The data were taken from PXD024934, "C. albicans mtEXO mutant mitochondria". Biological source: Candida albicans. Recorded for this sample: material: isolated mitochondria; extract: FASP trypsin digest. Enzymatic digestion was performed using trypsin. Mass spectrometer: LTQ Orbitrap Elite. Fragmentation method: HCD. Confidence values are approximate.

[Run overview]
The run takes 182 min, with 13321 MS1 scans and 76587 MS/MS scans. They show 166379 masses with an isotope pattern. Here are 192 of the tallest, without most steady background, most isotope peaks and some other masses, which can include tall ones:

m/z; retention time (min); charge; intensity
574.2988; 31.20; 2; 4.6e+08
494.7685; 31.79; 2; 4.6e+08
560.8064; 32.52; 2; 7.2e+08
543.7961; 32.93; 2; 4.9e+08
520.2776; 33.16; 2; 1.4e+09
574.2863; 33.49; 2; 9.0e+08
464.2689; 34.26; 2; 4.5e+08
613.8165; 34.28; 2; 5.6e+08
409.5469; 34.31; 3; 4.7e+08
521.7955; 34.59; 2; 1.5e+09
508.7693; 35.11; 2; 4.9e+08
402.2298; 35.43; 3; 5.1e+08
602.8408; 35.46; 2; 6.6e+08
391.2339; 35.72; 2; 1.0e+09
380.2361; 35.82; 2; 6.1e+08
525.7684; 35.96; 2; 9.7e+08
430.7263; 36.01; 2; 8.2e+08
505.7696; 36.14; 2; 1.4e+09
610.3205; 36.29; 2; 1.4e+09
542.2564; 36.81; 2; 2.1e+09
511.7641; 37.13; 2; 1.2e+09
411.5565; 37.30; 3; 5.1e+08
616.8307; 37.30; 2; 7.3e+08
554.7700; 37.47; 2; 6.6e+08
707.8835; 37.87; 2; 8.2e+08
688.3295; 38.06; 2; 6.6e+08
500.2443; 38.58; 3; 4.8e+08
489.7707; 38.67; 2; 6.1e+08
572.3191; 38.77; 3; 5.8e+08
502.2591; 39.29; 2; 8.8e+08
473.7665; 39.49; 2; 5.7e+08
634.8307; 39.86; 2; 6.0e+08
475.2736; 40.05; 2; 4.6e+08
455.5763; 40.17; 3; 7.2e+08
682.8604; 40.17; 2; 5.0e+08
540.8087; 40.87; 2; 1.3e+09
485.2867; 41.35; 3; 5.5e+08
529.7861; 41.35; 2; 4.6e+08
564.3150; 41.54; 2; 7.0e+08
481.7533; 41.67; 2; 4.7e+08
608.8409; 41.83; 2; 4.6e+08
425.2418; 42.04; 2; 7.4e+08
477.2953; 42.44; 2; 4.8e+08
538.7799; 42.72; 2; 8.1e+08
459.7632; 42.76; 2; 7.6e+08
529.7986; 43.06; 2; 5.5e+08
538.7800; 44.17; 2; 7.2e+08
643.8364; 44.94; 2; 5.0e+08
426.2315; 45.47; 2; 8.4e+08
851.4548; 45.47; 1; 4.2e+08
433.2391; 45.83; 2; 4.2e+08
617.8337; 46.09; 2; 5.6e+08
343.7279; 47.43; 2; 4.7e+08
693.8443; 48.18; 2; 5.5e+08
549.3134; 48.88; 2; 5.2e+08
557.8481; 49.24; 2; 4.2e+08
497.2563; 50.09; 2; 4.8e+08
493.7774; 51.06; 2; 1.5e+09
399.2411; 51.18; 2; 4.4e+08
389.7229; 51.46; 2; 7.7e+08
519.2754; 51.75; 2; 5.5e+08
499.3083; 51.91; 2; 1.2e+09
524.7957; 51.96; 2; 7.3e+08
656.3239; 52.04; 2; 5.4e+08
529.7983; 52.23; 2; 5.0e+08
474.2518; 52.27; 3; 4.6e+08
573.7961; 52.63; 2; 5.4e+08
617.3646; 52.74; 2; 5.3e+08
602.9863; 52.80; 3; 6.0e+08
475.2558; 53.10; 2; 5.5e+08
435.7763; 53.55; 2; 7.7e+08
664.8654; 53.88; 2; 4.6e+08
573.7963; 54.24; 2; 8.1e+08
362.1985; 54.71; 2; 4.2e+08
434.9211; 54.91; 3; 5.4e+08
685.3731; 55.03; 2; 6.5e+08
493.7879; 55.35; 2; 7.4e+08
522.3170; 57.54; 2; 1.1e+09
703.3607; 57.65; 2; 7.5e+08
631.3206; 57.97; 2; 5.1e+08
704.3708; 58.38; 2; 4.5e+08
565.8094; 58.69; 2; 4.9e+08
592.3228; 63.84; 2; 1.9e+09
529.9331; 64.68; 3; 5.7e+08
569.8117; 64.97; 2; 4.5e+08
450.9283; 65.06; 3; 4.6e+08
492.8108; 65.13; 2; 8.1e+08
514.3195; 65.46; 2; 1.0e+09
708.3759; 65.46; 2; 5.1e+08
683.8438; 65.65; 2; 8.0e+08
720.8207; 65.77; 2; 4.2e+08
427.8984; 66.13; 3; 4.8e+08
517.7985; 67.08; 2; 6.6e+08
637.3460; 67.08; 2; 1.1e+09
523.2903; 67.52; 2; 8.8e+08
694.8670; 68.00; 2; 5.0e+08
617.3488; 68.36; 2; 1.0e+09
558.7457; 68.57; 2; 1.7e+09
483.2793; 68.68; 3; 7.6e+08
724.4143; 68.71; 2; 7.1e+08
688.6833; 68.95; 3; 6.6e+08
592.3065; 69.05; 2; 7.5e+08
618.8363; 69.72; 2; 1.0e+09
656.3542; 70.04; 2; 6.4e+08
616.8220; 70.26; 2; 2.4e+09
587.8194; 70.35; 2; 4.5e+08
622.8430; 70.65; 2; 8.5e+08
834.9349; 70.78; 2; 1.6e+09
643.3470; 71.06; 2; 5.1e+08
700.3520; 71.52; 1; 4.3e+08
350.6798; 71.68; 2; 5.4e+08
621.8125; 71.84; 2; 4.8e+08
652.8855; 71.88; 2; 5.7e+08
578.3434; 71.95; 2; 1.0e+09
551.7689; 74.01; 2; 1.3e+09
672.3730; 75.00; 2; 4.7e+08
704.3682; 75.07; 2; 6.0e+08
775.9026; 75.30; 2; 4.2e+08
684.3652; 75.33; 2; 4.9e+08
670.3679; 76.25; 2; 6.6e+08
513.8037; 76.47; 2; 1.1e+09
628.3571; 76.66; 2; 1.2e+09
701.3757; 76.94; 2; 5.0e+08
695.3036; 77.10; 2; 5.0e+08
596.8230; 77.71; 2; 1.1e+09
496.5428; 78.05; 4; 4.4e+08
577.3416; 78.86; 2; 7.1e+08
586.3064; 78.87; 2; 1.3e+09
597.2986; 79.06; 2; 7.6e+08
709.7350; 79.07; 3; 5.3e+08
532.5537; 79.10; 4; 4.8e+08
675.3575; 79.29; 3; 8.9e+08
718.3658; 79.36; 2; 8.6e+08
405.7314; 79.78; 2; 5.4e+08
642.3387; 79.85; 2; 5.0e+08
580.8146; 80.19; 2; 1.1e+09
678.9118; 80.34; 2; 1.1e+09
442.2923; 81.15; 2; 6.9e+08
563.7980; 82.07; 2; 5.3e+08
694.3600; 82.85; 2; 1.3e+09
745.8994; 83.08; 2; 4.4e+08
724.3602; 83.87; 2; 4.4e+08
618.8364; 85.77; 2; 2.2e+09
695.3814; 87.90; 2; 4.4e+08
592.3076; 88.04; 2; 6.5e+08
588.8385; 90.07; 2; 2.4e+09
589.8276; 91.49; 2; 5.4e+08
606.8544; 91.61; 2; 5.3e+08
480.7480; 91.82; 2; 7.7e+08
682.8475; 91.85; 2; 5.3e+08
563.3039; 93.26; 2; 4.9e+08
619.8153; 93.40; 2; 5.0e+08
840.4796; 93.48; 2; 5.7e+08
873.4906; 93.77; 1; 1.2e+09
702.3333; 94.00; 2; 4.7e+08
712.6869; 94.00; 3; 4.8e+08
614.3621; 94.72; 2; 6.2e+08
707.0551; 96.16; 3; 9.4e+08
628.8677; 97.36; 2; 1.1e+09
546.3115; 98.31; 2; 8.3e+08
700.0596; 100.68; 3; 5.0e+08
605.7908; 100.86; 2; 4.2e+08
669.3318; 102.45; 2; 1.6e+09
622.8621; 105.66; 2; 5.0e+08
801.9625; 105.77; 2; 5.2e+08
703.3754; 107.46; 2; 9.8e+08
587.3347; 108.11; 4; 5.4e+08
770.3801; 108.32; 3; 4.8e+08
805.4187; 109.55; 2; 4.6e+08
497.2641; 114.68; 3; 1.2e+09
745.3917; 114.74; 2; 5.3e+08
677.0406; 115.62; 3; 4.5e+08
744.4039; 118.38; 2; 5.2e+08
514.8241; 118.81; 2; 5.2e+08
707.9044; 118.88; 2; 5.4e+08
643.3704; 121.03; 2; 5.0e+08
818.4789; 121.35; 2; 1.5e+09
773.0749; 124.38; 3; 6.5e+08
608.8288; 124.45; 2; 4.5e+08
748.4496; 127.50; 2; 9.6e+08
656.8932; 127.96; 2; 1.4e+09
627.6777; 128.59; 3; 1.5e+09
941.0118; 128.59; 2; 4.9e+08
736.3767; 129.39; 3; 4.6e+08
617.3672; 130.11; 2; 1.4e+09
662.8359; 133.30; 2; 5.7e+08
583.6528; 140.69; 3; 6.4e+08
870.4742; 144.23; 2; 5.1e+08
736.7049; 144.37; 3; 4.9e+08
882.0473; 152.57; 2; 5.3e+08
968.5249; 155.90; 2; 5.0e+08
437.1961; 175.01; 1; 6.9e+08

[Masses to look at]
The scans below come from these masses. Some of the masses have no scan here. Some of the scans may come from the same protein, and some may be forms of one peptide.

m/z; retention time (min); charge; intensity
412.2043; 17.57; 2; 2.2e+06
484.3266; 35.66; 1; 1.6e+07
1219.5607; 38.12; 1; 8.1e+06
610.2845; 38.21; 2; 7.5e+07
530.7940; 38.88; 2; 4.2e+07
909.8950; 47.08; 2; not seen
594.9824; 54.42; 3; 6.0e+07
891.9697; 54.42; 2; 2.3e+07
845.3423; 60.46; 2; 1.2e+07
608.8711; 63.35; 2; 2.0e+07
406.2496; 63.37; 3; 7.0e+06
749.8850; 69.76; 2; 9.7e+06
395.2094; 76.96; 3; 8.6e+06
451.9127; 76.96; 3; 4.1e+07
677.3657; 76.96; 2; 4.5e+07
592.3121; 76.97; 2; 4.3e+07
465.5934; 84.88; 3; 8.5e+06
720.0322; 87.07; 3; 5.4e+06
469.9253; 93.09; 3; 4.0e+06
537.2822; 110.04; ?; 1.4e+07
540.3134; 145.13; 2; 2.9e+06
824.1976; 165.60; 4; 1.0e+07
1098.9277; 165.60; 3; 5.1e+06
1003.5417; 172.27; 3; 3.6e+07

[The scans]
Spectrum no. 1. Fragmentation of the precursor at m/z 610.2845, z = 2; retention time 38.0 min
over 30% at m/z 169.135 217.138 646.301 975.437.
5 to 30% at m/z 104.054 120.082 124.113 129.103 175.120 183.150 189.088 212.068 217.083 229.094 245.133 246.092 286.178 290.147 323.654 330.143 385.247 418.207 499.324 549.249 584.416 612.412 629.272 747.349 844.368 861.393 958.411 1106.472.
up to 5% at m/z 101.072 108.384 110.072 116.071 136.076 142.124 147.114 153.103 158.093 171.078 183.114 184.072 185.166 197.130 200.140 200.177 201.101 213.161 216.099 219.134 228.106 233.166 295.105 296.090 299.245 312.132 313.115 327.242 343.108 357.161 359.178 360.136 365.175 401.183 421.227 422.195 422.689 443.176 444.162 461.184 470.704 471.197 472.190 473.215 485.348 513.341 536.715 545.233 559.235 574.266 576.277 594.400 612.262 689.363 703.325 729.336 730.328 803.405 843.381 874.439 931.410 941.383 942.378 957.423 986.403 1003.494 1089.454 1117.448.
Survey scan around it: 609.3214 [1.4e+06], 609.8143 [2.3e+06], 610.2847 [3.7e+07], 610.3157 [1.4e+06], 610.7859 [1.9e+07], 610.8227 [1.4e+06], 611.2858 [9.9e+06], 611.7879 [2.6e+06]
What it could be:
1. LMNNTPMQDR: 0.99
Protein: Small ribosomal subunit protein mS35 (CAALFM_C103280WA, Q5AI30)
Ion assignments: 101.072 [immonium Q]; 104.054 [immonium M]; 158.093 [y1-NH3]; 175.120 [y1]; 201.101 [internal NN-CO]; 216.099 [internal NT]; 217.138 [a2]; 229.094 [internal NN]; 245.133 [b2]; 246.092 [internal MN]; 290.147 [y2]; 312.132 [internal NNT-H2O]; 323.654 [y5²⁺]; 330.143 [internal NNT]; 357.161 [internal PMQ]; 359.178 [b3]; 360.136 [internal MNN]; 365.175 [y6-H2O²⁺]; 401.183 [y3-NH3]; 418.207 [y3]; 422.195 [y7-H2O²⁺]; 422.689 [y7-NH3²⁺]; 461.184 [internal MNNT]; 472.190 [internal PMQD]; 545.233 [y9-NH3²⁺]; 549.249 [y4]; 574.266 [b5]; 629.272 [y5-NH3]; 646.301 [y5]; 729.336 [y6-H2O]; 730.328 [y6-NH3]; 747.349 [y6]; 843.381 [y7-H2O]; 844.368 [y7-NH3]; 861.393 [y7]; 957.423 [y8-H2O]; 958.411 [y8-NH3]; 975.437 [y8]; 1089.454 [y9-NH3]; 1106.472 [y9]

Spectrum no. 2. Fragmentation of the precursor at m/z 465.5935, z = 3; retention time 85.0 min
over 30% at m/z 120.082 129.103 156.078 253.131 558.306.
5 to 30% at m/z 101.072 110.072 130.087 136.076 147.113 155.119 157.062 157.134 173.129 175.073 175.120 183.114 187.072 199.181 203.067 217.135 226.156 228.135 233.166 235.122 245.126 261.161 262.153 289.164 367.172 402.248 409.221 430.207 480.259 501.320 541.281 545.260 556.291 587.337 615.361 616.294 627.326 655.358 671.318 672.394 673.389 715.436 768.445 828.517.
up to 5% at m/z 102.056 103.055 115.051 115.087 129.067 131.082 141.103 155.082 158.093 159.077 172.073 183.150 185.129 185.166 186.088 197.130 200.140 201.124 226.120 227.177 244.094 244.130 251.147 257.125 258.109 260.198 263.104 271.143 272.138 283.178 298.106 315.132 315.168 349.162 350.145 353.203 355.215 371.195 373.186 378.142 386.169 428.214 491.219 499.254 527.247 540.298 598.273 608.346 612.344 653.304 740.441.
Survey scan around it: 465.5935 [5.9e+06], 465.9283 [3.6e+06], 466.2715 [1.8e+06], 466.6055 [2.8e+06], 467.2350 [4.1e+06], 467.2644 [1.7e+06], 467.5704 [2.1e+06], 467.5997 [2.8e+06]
What it could be:
1. KPFQGPLFLNPH: 0.99
Protein: Small ribosomal subunit protein mS35 (CAALFM_C103280WA, Q5AI30)
Ion assignments: 101.072 [immonium Q]; 110.072 [immonium H]; 120.082 [immonium F]; 156.078 [y1]; 226.156 [b2]; 235.122 [y2-H2O]; 251.147 [b4²⁺]; 253.131 [y2]; 271.143 [b5-NH3²⁺]; 349.162 [y3-H2O]; 350.145 [y3-NH3]; 355.215 [b3-H2O]; 367.172 [y3]; 373.186 [internal PFQ]; 430.207 [internal PFQG]; 480.259 [y4]; 540.298 [b5-H2O]; 541.281 [b5-NH3]; 558.306 [b5]; 627.326 [y5]; 655.358 [b6]; 768.445 [b7]

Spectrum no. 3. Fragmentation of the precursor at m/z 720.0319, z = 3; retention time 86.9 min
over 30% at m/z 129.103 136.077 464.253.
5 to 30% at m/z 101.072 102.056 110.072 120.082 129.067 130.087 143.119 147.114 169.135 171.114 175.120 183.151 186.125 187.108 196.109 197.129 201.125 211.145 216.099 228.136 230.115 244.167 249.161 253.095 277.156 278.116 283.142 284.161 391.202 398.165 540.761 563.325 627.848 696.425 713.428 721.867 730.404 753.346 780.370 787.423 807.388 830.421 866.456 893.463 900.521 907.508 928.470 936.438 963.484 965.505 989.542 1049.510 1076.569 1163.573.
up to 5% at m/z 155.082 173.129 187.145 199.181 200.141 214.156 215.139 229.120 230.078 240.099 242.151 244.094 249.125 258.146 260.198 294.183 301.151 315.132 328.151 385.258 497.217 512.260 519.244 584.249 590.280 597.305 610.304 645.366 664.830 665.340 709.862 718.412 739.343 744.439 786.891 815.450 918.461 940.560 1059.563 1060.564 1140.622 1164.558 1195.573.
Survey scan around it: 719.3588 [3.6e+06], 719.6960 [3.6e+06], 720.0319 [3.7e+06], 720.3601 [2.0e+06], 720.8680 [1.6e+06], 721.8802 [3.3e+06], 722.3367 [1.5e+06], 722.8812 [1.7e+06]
What it could be: unidentified

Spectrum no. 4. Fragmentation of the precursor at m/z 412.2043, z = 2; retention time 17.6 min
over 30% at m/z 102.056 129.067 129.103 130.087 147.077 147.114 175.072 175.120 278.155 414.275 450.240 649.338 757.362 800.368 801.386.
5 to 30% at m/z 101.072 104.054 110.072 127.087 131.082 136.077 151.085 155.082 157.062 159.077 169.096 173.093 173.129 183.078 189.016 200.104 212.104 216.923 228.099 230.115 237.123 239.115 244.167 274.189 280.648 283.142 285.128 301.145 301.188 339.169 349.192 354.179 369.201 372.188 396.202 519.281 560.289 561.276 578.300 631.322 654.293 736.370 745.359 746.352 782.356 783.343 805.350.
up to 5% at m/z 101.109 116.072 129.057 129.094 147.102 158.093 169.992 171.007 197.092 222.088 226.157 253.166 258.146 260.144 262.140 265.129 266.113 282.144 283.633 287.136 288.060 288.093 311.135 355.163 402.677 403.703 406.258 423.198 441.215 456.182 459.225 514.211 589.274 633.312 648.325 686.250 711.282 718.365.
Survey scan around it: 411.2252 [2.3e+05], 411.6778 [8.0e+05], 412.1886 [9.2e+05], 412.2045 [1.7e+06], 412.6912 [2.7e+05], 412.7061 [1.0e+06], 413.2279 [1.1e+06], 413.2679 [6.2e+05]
What it could be:
1. SSAQTAMK: 0.99
Protein: Small ribosomal subunit protein mS35 (CAALFM_C103280WA, Q5AI30)
Ion assignments: 101.072 [immonium Q]; 101.109 [immonium K]; 104.054 [immonium M]; 129.103 [y1-H2O]; 130.087 [y1-NH3]; 147.077 [a2]; 147.114 [y1]; 157.062 [b2-H2O]; 175.072 [b2]; 228.099 [b3-H2O]; 260.144 [y2-H2O]; 278.155 [y2]; 280.648 [y5-H2O²⁺]; 287.136 [internal SAQ]; 349.192 [y3]; 372.188 [internal AQTA]; 450.240 [y4]; 560.289 [y5-H2O]; 561.276 [y5-NH3]; 578.300 [y5]; 631.322 [y6-H2O]; 649.338 [y6]; 718.365 [y7-H2O]; 736.370 [y7]

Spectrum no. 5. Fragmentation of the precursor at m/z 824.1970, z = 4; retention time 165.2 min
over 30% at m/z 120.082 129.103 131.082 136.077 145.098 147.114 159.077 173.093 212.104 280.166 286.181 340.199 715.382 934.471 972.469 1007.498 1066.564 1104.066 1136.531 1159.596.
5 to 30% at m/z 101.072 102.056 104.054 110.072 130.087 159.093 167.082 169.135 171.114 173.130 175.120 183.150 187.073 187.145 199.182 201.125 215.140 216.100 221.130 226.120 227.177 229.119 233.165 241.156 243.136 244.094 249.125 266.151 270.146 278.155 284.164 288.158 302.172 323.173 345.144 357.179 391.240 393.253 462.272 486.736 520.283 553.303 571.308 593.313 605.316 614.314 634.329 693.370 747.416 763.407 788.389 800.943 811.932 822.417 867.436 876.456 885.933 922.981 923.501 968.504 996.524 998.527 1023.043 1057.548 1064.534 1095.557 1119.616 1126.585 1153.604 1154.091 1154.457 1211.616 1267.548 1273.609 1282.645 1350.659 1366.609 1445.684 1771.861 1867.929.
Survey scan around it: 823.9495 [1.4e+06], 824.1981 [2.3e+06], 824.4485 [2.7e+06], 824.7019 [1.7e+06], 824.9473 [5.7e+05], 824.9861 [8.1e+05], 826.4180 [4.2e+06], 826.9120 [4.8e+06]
What it could be:
1. TAILSTISSLVPNKPPLDYAFEIENFKER selected as M+1: 0.99
Protein: Small ribosomal subunit protein mS35 (CAALFM_C103280WA, Q5AI30)
Ion assignments: 102.056 [immonium E]; 120.082 [immonium F]; 136.077 [immonium Y]; 145.098 [a2]; 173.093 [b2]; 175.120 [y1]; 270.146 [internal ISS-H2O]; 284.164 [internal LST-H2O]; 286.181 [b3]; 288.158 [internal ISS]; 302.172 [internal LST]; 340.199 [internal PNK]; 357.179 [internal IEN]; 693.370 [y5]; 822.417 [y6]; 885.933 [y14²⁺]; 934.471 [y15²⁺]; 998.527 [y16²⁺]; 1064.534 [y8]; 1095.557 [y18-NH3²⁺]; 1104.066 [y18²⁺]; 1153.604 [y19²⁺]; 1211.616 [y9]; 1282.645 [y10]; 1867.929 [y15]

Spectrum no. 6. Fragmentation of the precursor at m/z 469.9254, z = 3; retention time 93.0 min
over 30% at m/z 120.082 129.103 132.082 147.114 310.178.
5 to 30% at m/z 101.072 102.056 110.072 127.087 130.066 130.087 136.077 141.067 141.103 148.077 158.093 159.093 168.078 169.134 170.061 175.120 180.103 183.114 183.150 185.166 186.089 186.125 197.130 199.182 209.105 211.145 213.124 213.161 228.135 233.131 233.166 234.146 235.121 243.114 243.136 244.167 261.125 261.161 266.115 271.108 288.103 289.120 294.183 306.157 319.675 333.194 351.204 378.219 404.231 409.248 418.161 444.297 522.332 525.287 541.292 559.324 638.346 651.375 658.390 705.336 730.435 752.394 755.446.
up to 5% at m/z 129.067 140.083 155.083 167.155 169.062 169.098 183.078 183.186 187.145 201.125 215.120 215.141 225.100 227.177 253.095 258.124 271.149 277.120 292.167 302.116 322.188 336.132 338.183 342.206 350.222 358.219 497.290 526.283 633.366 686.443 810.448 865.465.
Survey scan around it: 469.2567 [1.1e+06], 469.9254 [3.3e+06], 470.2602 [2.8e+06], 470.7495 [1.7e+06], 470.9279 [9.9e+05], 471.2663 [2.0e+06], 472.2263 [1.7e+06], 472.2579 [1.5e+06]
What it could be:
1. QGPLFLNPHAWK: 0.99
Protein: Small ribosomal subunit protein mS35 (CAALFM_C103280WA, Q5AI30)
Ion assignments: 101.072 [a1]; 110.072 [immonium H]; 120.082 [immonium F]; 129.103 [y1-H2O]; 130.087 [y1-NH3]; 147.114 [y1]; 158.093 [a2]; 159.093 [immonium W]; 168.078 [b2-H2O]; 169.062 [b2-NH3]; 186.089 [b2]; 266.115 [b3-NH3]; 271.149 [y4²⁺]; 306.157 [internal PHA]; 319.675 [y5²⁺]; 333.194 [y2]; 378.219 [b4-H2O]; 404.231 [y3]; 525.287 [b5-H2O]; 541.292 [y4]; 638.346 [y5]; 752.394 [y6]; 865.465 [y7]

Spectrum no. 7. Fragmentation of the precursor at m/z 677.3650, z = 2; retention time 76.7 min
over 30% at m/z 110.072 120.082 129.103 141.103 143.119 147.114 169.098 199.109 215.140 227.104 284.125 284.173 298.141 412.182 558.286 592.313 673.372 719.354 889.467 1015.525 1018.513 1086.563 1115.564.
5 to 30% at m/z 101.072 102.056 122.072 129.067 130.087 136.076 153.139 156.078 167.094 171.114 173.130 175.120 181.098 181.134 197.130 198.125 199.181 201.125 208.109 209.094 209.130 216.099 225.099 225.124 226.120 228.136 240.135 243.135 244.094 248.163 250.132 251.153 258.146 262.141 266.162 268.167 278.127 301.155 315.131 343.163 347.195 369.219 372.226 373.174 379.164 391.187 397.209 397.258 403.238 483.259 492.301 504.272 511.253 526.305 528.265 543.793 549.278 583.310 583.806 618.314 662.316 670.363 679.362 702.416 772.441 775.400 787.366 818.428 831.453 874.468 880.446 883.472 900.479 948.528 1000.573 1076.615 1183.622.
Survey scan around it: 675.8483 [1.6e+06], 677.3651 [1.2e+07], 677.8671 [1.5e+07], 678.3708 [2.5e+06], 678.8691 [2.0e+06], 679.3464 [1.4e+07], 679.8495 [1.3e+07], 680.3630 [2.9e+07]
What it could be:
1. GLPADQVFELHK: 0.99
Protein: Small ribosomal subunit protein mS35 (CAALFM_C103280WA, Q5AI30)
Ion assignments: 101.072 [immonium Q]; 102.056 [immonium E]; 110.072 [immonium H]; 120.082 [immonium F]; 129.103 [y1-H2O]; 130.087 [y1-NH3]; 143.119 [a2]; 147.114 [y1]; 171.114 [b2]; 266.162 [y2-H2O]; 268.167 [b3]; 284.125 [internal PAD]; 284.173 [y2]; 315.131 [internal ADQ]; 343.163 [internal DQV]; 397.209 [internal LPAD]; 397.258 [y3]; 412.182 [internal PADQ]; 511.253 [internal PADQV]; 526.305 [y4]; 583.310 [y10-H2O²⁺]; 583.806 [y10-NH3²⁺]; 592.313 [y10²⁺]; 673.372 [y5]; 772.441 [y6]; 883.472 [y7-NH3]; 1015.525 [y8]; 1086.563 [y9]; 1183.622 [y10]

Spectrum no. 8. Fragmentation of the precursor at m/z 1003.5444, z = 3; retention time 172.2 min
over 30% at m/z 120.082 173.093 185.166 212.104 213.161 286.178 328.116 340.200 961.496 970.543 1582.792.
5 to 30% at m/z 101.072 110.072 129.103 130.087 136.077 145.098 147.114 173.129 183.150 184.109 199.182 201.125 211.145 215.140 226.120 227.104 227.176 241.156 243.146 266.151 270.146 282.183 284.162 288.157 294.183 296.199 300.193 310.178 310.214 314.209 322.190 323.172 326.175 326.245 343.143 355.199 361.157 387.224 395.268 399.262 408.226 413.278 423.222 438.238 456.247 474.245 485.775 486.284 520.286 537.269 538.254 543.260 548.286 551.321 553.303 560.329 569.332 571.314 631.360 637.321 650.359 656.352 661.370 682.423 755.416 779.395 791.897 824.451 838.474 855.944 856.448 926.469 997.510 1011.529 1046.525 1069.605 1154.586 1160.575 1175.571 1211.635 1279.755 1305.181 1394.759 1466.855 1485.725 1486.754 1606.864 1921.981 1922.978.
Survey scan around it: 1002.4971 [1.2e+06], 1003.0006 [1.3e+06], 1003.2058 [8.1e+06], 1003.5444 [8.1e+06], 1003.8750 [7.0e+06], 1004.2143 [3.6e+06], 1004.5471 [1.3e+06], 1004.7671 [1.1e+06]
What it could be:
1. TAILSTISSLVPNKPPLDYAFEIENFK selected as M+1: 0.99
Protein: Small ribosomal subunit protein mS35 (CAALFM_C103280WA, Q5AI30)
Ion assignments: 120.082 [immonium F]; 129.103 [y1-H2O]; 130.087 [y1-NH3]; 136.077 [immonium Y]; 145.098 [a2]; 147.114 [y1]; 173.093 [b2]; 270.146 [internal ISS-H2O]; 282.183 [internal SLV-H2O]; 286.178 [b3]; 288.157 [internal ISS]; 294.183 [y2]; 296.199 [internal ILS-H2O]; 300.193 [internal SLV]; 310.214 [internal LVP]; 314.209 [internal ILS]; 326.175 [internal PLD]; 340.200 [internal PNK]; 387.224 [internal SSLV]; 399.262 [b4]; 408.226 [y3]; 537.269 [y4]; 569.332 [b6-H2O]; 650.359 [y5]; 682.423 [b7-H2O]; 779.395 [y6]; 791.897 [y13²⁺]; 855.944 [y14²⁺]; 856.448 [y14²⁺ iso1]; 926.469 [y7]; 961.496 [y16²⁺]; 997.510 [y8]; 1160.575 [y9]; 1305.181 [y23²⁺]; 1485.725 [y12]; 1582.792 [y13]; 1921.981 [y16]; 1922.978 [y16 iso1]

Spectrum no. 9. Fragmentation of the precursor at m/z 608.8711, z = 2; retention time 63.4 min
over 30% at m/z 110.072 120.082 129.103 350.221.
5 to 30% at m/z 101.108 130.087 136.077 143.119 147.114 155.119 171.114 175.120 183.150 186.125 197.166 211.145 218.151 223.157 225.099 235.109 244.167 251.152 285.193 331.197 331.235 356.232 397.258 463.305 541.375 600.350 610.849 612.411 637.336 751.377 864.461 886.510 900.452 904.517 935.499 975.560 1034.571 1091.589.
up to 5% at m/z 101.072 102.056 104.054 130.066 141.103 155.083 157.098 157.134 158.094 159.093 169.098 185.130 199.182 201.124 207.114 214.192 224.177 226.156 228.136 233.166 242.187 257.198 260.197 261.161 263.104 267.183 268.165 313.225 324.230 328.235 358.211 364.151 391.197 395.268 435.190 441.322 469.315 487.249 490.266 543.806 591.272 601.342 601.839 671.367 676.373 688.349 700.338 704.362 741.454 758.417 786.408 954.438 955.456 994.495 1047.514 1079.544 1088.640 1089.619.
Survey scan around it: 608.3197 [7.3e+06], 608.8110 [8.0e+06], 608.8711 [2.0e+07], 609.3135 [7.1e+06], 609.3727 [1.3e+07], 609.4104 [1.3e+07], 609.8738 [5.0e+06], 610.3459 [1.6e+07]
What it could be:
1. KIAYEAPLLAK: 0.99
Protein: Small ribosomal subunit protein mS35 (CAALFM_C103280WA, Q5AI30)
Ion assignments: 101.108 [a1]; 102.056 [immonium E]; 129.103 [y1-H2O]; 130.087 [y1-NH3]; 136.077 [immonium Y]; 147.114 [y1]; 201.124 [y2-NH3]; 214.192 [a2]; 218.151 [y2]; 224.177 [b2-H2O]; 242.187 [b2]; 313.225 [b3]; 331.235 [y3]; 541.375 [y5]; 612.411 [y6]; 676.373 [b6]; 741.454 [y7]; 886.510 [b8]; 904.517 [y8]; 975.560 [y9]; 1088.640 [y10]
Likely also present: VAFNDALENPK, charge 2, m/z 609.31; its peaks: 171.114 [b2]; 244.167 [y2]; 358.211 [y3]; 786.408 [y7]; 900.452 [y8]; 1047.514 [y9]

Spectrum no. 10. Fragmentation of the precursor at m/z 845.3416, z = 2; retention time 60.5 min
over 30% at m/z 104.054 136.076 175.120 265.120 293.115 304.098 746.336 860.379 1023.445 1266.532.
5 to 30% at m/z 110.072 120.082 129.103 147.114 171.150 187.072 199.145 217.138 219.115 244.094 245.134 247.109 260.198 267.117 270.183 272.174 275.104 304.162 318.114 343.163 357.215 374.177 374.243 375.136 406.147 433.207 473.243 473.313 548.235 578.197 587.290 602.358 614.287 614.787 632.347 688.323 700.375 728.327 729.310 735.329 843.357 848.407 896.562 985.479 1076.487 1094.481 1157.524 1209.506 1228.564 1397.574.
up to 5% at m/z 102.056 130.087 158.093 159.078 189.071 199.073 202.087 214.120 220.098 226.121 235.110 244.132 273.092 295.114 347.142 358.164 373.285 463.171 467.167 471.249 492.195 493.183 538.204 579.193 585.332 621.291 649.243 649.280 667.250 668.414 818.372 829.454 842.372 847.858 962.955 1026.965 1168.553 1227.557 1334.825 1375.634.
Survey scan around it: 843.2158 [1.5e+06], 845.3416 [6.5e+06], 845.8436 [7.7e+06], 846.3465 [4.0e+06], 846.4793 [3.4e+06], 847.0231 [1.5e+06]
What it could be:
1. EYMGDAYNPTDEER: 0.99
Protein: Small ribosomal subunit protein mS35 (CAALFM_C103280WA, Q5AI30)
Ion assignments: 102.056 [a1]; 104.054 [immonium M]; 136.076 [immonium Y]; 158.093 [y1-NH3]; 159.078 [internal DA-CO]; 175.120 [y1]; 187.072 [internal DA]; 189.071 [internal MG]; 235.110 [internal AY]; 244.094 [internal GDA]; 265.120 [a2]; 267.117 [internal YM-CO]; 275.104 [b2-H2O]; 293.115 [b2]; 295.114 [internal YM]; 304.098 [internal MGD]; 304.162 [y2]; 375.136 [internal MGDA]; 406.147 [b3-H2O]; 433.207 [y3]; 463.171 [b4-H2O]; 548.235 [y4]; 578.197 [b5-H2O]; 649.280 [y5]; 667.250 [b6]; 728.327 [y6-H2O]; 729.310 [y6-NH3]; 746.336 [y6]; 842.372 [y7-H2O]; 843.357 [y7-NH3]; 860.379 [y7]; 1023.445 [y8]; 1094.481 [y9]; 1209.506 [y10]; 1266.532 [y11]; 1397.574 [y12]

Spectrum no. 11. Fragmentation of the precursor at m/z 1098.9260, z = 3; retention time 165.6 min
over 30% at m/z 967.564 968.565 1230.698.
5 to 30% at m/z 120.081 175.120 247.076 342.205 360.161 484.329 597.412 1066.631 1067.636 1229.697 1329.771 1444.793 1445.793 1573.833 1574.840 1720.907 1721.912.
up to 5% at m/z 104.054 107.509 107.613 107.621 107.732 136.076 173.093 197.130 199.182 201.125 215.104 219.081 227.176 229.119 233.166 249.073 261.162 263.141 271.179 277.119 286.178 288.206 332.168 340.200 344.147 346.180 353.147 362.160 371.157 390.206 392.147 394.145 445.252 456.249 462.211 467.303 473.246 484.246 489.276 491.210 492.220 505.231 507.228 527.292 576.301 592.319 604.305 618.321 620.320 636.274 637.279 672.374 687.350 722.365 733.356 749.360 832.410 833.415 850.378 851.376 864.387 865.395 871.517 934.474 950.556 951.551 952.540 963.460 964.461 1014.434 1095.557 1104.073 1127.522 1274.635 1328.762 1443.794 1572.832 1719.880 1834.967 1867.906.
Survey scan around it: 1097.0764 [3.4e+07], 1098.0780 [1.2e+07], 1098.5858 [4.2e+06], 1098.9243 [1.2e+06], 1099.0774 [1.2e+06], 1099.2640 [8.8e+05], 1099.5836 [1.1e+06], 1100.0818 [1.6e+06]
What it could be: not identified

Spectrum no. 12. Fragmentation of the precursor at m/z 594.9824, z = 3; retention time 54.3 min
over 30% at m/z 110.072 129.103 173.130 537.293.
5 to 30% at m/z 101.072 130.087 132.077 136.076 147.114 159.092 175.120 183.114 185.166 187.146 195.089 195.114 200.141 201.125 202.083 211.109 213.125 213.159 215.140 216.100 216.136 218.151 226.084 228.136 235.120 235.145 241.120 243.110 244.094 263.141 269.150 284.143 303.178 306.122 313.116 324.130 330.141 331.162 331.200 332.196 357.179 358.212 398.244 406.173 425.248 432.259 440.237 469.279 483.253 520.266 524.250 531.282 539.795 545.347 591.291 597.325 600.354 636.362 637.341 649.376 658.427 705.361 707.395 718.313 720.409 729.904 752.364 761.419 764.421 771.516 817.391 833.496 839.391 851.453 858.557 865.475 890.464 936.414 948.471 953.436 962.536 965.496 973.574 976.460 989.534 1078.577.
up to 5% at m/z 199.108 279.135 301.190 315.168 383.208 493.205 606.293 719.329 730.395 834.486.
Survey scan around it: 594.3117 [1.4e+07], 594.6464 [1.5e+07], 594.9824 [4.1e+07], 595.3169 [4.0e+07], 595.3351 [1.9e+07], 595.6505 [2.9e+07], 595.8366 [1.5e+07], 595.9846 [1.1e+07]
What it could be:
1. LSNQYVINSGAVPHQR: 0.99
Protein: Small ribosomal subunit protein mS35 (CAALFM_C103280WA, Q5AI30)
Ion assignments: 101.072 [immonium Q]; 110.072 [immonium H]; 136.076 [immonium Y]; 173.130 [a2]; 175.120 [y1]; 183.114 [b2-H2O]; 201.125 [b2]; 216.100 [internal SGA]; 228.136 [internal GAV]; 269.150 [y4²⁺]; 303.178 [y2]; 315.168 [b3]; 330.141 [internal SNQ]; 406.173 [internal NQY]; 440.237 [y3]; 483.253 [y9²⁺]; 493.205 [internal SNQY]; 520.266 [y4-NH3]; 531.282 [y10-NH3²⁺]; 537.293 [y4]; 539.795 [y10²⁺]; 606.293 [b5]; 636.362 [y5]; 705.361 [b6]; 707.395 [y6]; 764.421 [y7]; 851.453 [y8]; 948.471 [y9-NH3]; 965.496 [y9]; 1078.577 [y10]
Likely also present: HGEPPEAVVHQPWVAK, charge 3, m/z 594.31; its peaks: 147.114 [y1]; 195.089 [b2]; 218.151 [y2]; 324.130 [b3]; 600.354 [y5]; 817.391 [b8]; 865.475 [y7]

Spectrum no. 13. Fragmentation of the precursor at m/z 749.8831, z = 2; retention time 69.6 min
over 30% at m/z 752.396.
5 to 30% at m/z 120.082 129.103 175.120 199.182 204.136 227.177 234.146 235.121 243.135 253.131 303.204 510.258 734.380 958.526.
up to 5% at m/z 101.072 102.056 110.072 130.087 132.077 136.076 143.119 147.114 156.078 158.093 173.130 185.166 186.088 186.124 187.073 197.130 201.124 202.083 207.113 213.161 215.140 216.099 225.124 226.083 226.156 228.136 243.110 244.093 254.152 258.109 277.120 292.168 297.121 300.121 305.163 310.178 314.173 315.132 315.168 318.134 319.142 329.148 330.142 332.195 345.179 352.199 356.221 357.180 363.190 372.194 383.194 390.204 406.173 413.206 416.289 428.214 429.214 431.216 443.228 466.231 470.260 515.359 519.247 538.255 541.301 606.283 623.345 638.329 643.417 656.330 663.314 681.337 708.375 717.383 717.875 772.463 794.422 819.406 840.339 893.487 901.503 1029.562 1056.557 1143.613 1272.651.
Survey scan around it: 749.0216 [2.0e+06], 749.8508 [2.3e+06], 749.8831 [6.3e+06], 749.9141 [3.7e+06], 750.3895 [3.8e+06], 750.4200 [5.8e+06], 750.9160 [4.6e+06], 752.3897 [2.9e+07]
Relative to scan 12, the neutral mass is about 284.17 Da lighter. The peaks in common include that scan's b2 and b3. Moved by the same mass: that scan's y9 to 681.337 (y7 here), y10 to 794.422 (y8 here).
What it could be:
1. LSNQYVINSGAVPH: 0.90
Protein: Small ribosomal subunit protein mS35 (CAALFM_C103280WA, Q5AI30)
Ion assignments: 101.072 [immonium Q]; 110.072 [immonium H]; 136.076 [immonium Y]; 156.078 [y1]; 173.130 [a2]; 201.124 [b2]; 235.121 [y2-H2O]; 253.131 [y2]; 315.168 [b3]; 352.199 [y3]; 443.228 [b4]; 681.337 [y7]; 794.422 [y8]; 893.487 [y9]; 1056.557 [y10]

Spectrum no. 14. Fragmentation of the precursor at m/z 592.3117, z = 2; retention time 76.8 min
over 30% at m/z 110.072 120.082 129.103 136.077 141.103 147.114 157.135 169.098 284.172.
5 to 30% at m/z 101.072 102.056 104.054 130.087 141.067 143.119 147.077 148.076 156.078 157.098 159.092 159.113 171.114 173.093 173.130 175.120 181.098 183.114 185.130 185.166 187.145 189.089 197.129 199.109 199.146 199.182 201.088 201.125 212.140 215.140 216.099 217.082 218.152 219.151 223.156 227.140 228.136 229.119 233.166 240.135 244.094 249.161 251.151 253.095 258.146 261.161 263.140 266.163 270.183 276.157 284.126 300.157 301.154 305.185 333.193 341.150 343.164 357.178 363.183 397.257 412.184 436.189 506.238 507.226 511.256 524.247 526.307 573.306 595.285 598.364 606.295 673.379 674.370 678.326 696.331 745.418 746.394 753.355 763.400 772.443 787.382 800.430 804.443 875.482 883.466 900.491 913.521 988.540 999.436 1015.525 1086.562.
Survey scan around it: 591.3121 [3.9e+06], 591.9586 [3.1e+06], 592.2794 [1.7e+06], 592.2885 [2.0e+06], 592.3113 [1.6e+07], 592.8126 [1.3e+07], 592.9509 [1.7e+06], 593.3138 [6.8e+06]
Against scan 7, the neutral mass is about 170.11 Da lighter. The two peak together, so the shorter may have broken off the longer in the ion source. The peaks in common include scan 7's y1, y2, y3, y4, y5, y6, y8 and y9.
What it could be:
1. PADQVFELHK: 0.99
Protein: Small ribosomal subunit protein mS35 (CAALFM_C103280WA, Q5AI30)
Ion assignments: 101.072 [immonium Q]; 102.056 [immonium E]; 110.072 [immonium H]; 120.082 [immonium F]; 129.103 [y1-H2O]; 130.087 [y1-NH3]; 141.103 [a2]; 147.114 [y1]; 169.098 [b2]; 266.163 [y2-H2O]; 284.126 [b3]; 284.172 [y2]; 343.164 [internal DQV]; 397.257 [y3]; 412.184 [b4]; 511.256 [b5]; 526.307 [y4]; 673.379 [y5]; 772.443 [y6]; 883.466 [y7-NH3]; 900.491 [y7]; 1015.525 [y8]; 1086.562 [y9]

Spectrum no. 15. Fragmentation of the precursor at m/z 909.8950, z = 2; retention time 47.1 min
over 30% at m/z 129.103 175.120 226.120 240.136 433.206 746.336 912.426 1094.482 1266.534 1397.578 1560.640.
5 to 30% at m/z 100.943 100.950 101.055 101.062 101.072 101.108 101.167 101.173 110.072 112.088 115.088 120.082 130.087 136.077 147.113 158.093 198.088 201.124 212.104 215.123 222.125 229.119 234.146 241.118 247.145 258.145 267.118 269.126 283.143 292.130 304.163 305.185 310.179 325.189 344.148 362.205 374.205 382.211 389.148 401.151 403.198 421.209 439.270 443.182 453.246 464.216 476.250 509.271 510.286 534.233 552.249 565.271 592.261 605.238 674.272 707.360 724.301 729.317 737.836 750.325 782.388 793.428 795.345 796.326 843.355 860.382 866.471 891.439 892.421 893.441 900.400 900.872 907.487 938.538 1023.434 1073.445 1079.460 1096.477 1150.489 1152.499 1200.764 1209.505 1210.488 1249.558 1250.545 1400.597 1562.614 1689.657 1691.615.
What it could be:
1. KEYMGDAYNPTDEER selected as M+1: 0.99
Protein: Small ribosomal subunit protein mS35 (CAALFM_C103280WA, Q5AI30)
Ion assignments: 101.108 [a1]; 112.088 [immonium R-NH3]; 136.077 [immonium Y]; 158.093 [y1-NH3]; 175.120 [y1]; 240.136 [b2-H2O]; 241.118 [b2-NH3]; 258.145 [b2]; 304.163 [y2]; 403.198 [b3-H2O]; 421.209 [b3]; 433.206 [y3]; 443.182 [internal PTDE]; 534.233 [b4-H2O]; 552.249 [b4]; 724.301 [b6]; 729.317 [y6-NH3]; 746.336 [y6]; 795.345 [b7]; 843.355 [y7-NH3]; 860.382 [y7]; 900.400 [p-H2O²⁺]; 900.872 [p-NH3²⁺]; 1023.434 [y8]; 1094.482 [y9]; 1209.505 [y10]; 1266.534 [y11]; 1397.578 [y12]; 1560.640 [y13]; 1689.657 [y14]

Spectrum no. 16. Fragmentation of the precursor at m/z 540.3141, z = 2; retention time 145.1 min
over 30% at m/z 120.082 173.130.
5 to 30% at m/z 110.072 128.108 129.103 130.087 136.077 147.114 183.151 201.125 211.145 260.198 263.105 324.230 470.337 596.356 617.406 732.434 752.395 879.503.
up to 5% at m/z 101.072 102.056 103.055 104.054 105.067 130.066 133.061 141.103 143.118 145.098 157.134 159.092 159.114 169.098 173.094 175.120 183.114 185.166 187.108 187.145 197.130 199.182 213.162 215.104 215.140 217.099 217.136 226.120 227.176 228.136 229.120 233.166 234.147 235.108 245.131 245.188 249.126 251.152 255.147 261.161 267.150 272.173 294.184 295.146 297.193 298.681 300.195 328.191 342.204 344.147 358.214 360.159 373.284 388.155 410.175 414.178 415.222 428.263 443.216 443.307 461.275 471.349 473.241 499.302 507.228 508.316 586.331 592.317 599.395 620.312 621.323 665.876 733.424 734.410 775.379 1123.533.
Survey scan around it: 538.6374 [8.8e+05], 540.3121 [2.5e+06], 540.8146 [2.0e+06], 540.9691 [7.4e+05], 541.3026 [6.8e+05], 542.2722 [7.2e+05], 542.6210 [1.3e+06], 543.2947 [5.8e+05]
What it could be:
1. SIFDFPLIK: 0.99
Protein: phosphoglucomutase (alpha-D-glucose-1,6-bisphosphate-dependent) (PGM2, A0A1D8PSA9)
Ion assignments: 120.082 [immonium F]; 129.103 [y1-H2O]; 130.087 [y1-NH3]; 147.114 [y1]; 173.130 [a2]; 183.114 [b2-H2O]; 183.151 [internal PL-CO]; 199.182 [internal LI-CO]; 201.125 [b2]; 211.145 [internal PL]; 217.136 [internal FP-CO]; 227.176 [internal LI]; 233.166 [internal IF-CO]; 235.108 [internal FD-CO]; 245.131 [internal FP]; 260.198 [y2]; 261.161 [internal IF]; 263.105 [internal FD]; 324.230 [internal PLI]; 358.214 [internal FPL]; 360.159 [internal DFP]; 373.284 [y3]; 410.175 [internal FDF]; 470.337 [y4]; 473.241 [internal DFPL]; 507.228 [internal FDFP]; 617.406 [y5]; 732.434 [y6]; 879.503 [y7]

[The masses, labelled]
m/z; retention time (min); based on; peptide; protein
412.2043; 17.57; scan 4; SSAQTAMK; Small ribosomal subunit protein mS35 (Q5AI30)
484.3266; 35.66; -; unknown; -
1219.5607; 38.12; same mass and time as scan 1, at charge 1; LMNNTPMQDR; Small ribosomal subunit protein mS35 (Q5AI30)
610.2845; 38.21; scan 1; LMNNTPMQDR; Small ribosomal subunit protein mS35 (Q5AI30)
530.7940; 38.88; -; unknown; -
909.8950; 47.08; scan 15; KEYMGDAYNPTDEER selected as M+1; Small ribosomal subunit protein mS35 (Q5AI30)
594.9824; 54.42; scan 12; LSNQYVINSGAVPHQR; Small ribosomal subunit protein mS35 (Q5AI30)
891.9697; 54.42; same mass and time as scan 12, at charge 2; LSNQYVINSGAVPHQR; Small ribosomal subunit protein mS35 (Q5AI30)
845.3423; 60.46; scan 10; EYMGDAYNPTDEER; Small ribosomal subunit protein mS35 (Q5AI30)
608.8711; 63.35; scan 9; KIAYEAPLLAK; Small ribosomal subunit protein mS35 (Q5AI30)
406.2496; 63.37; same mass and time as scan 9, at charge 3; KIAYEAPLLAK; Small ribosomal subunit protein mS35 (Q5AI30)
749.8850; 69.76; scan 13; LSNQYVINSGAVPH; Small ribosomal subunit protein mS35 (Q5AI30)
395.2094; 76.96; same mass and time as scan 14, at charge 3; PADQVFELHK; Small ribosomal subunit protein mS35 (Q5AI30)
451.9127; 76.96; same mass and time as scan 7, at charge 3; GLPADQVFELHK; Small ribosomal subunit protein mS35 (Q5AI30)
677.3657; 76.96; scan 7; GLPADQVFELHK; Small ribosomal subunit protein mS35 (Q5AI30)
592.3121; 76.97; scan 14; PADQVFELHK; Small ribosomal subunit protein mS35 (Q5AI30)
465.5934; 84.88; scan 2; KPFQGPLFLNPH; Small ribosomal subunit protein mS35 (Q5AI30)
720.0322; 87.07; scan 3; unknown; -
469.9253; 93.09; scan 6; QGPLFLNPHAWK; Small ribosomal subunit protein mS35 (Q5AI30)
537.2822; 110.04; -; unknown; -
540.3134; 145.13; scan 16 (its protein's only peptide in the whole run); SIFDFPLIK; PGM2 (rests on one peptide)
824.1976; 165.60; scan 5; TAILSTISSLVPNKPPLDYAFEIENFKER selected as M+1; Small ribosomal subunit protein mS35 (Q5AI30)
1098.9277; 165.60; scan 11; unknown; -
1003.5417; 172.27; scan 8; TAILSTISSLVPNKPPLDYAFEIENFK selected as M+1; Small ribosomal subunit protein mS35 (Q5AI30)

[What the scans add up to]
- Scans 1, 2, 4, 5, 6, 7, 8, 9, 10, 12, 13, 14 and 15: 13 peptides of Small ribosomal subunit protein mS35 (CAALFM_C103280WA, Q5AI30). These scans cover residues 15-49, 52-105, 111-126 and 135-145 of its 310 residues.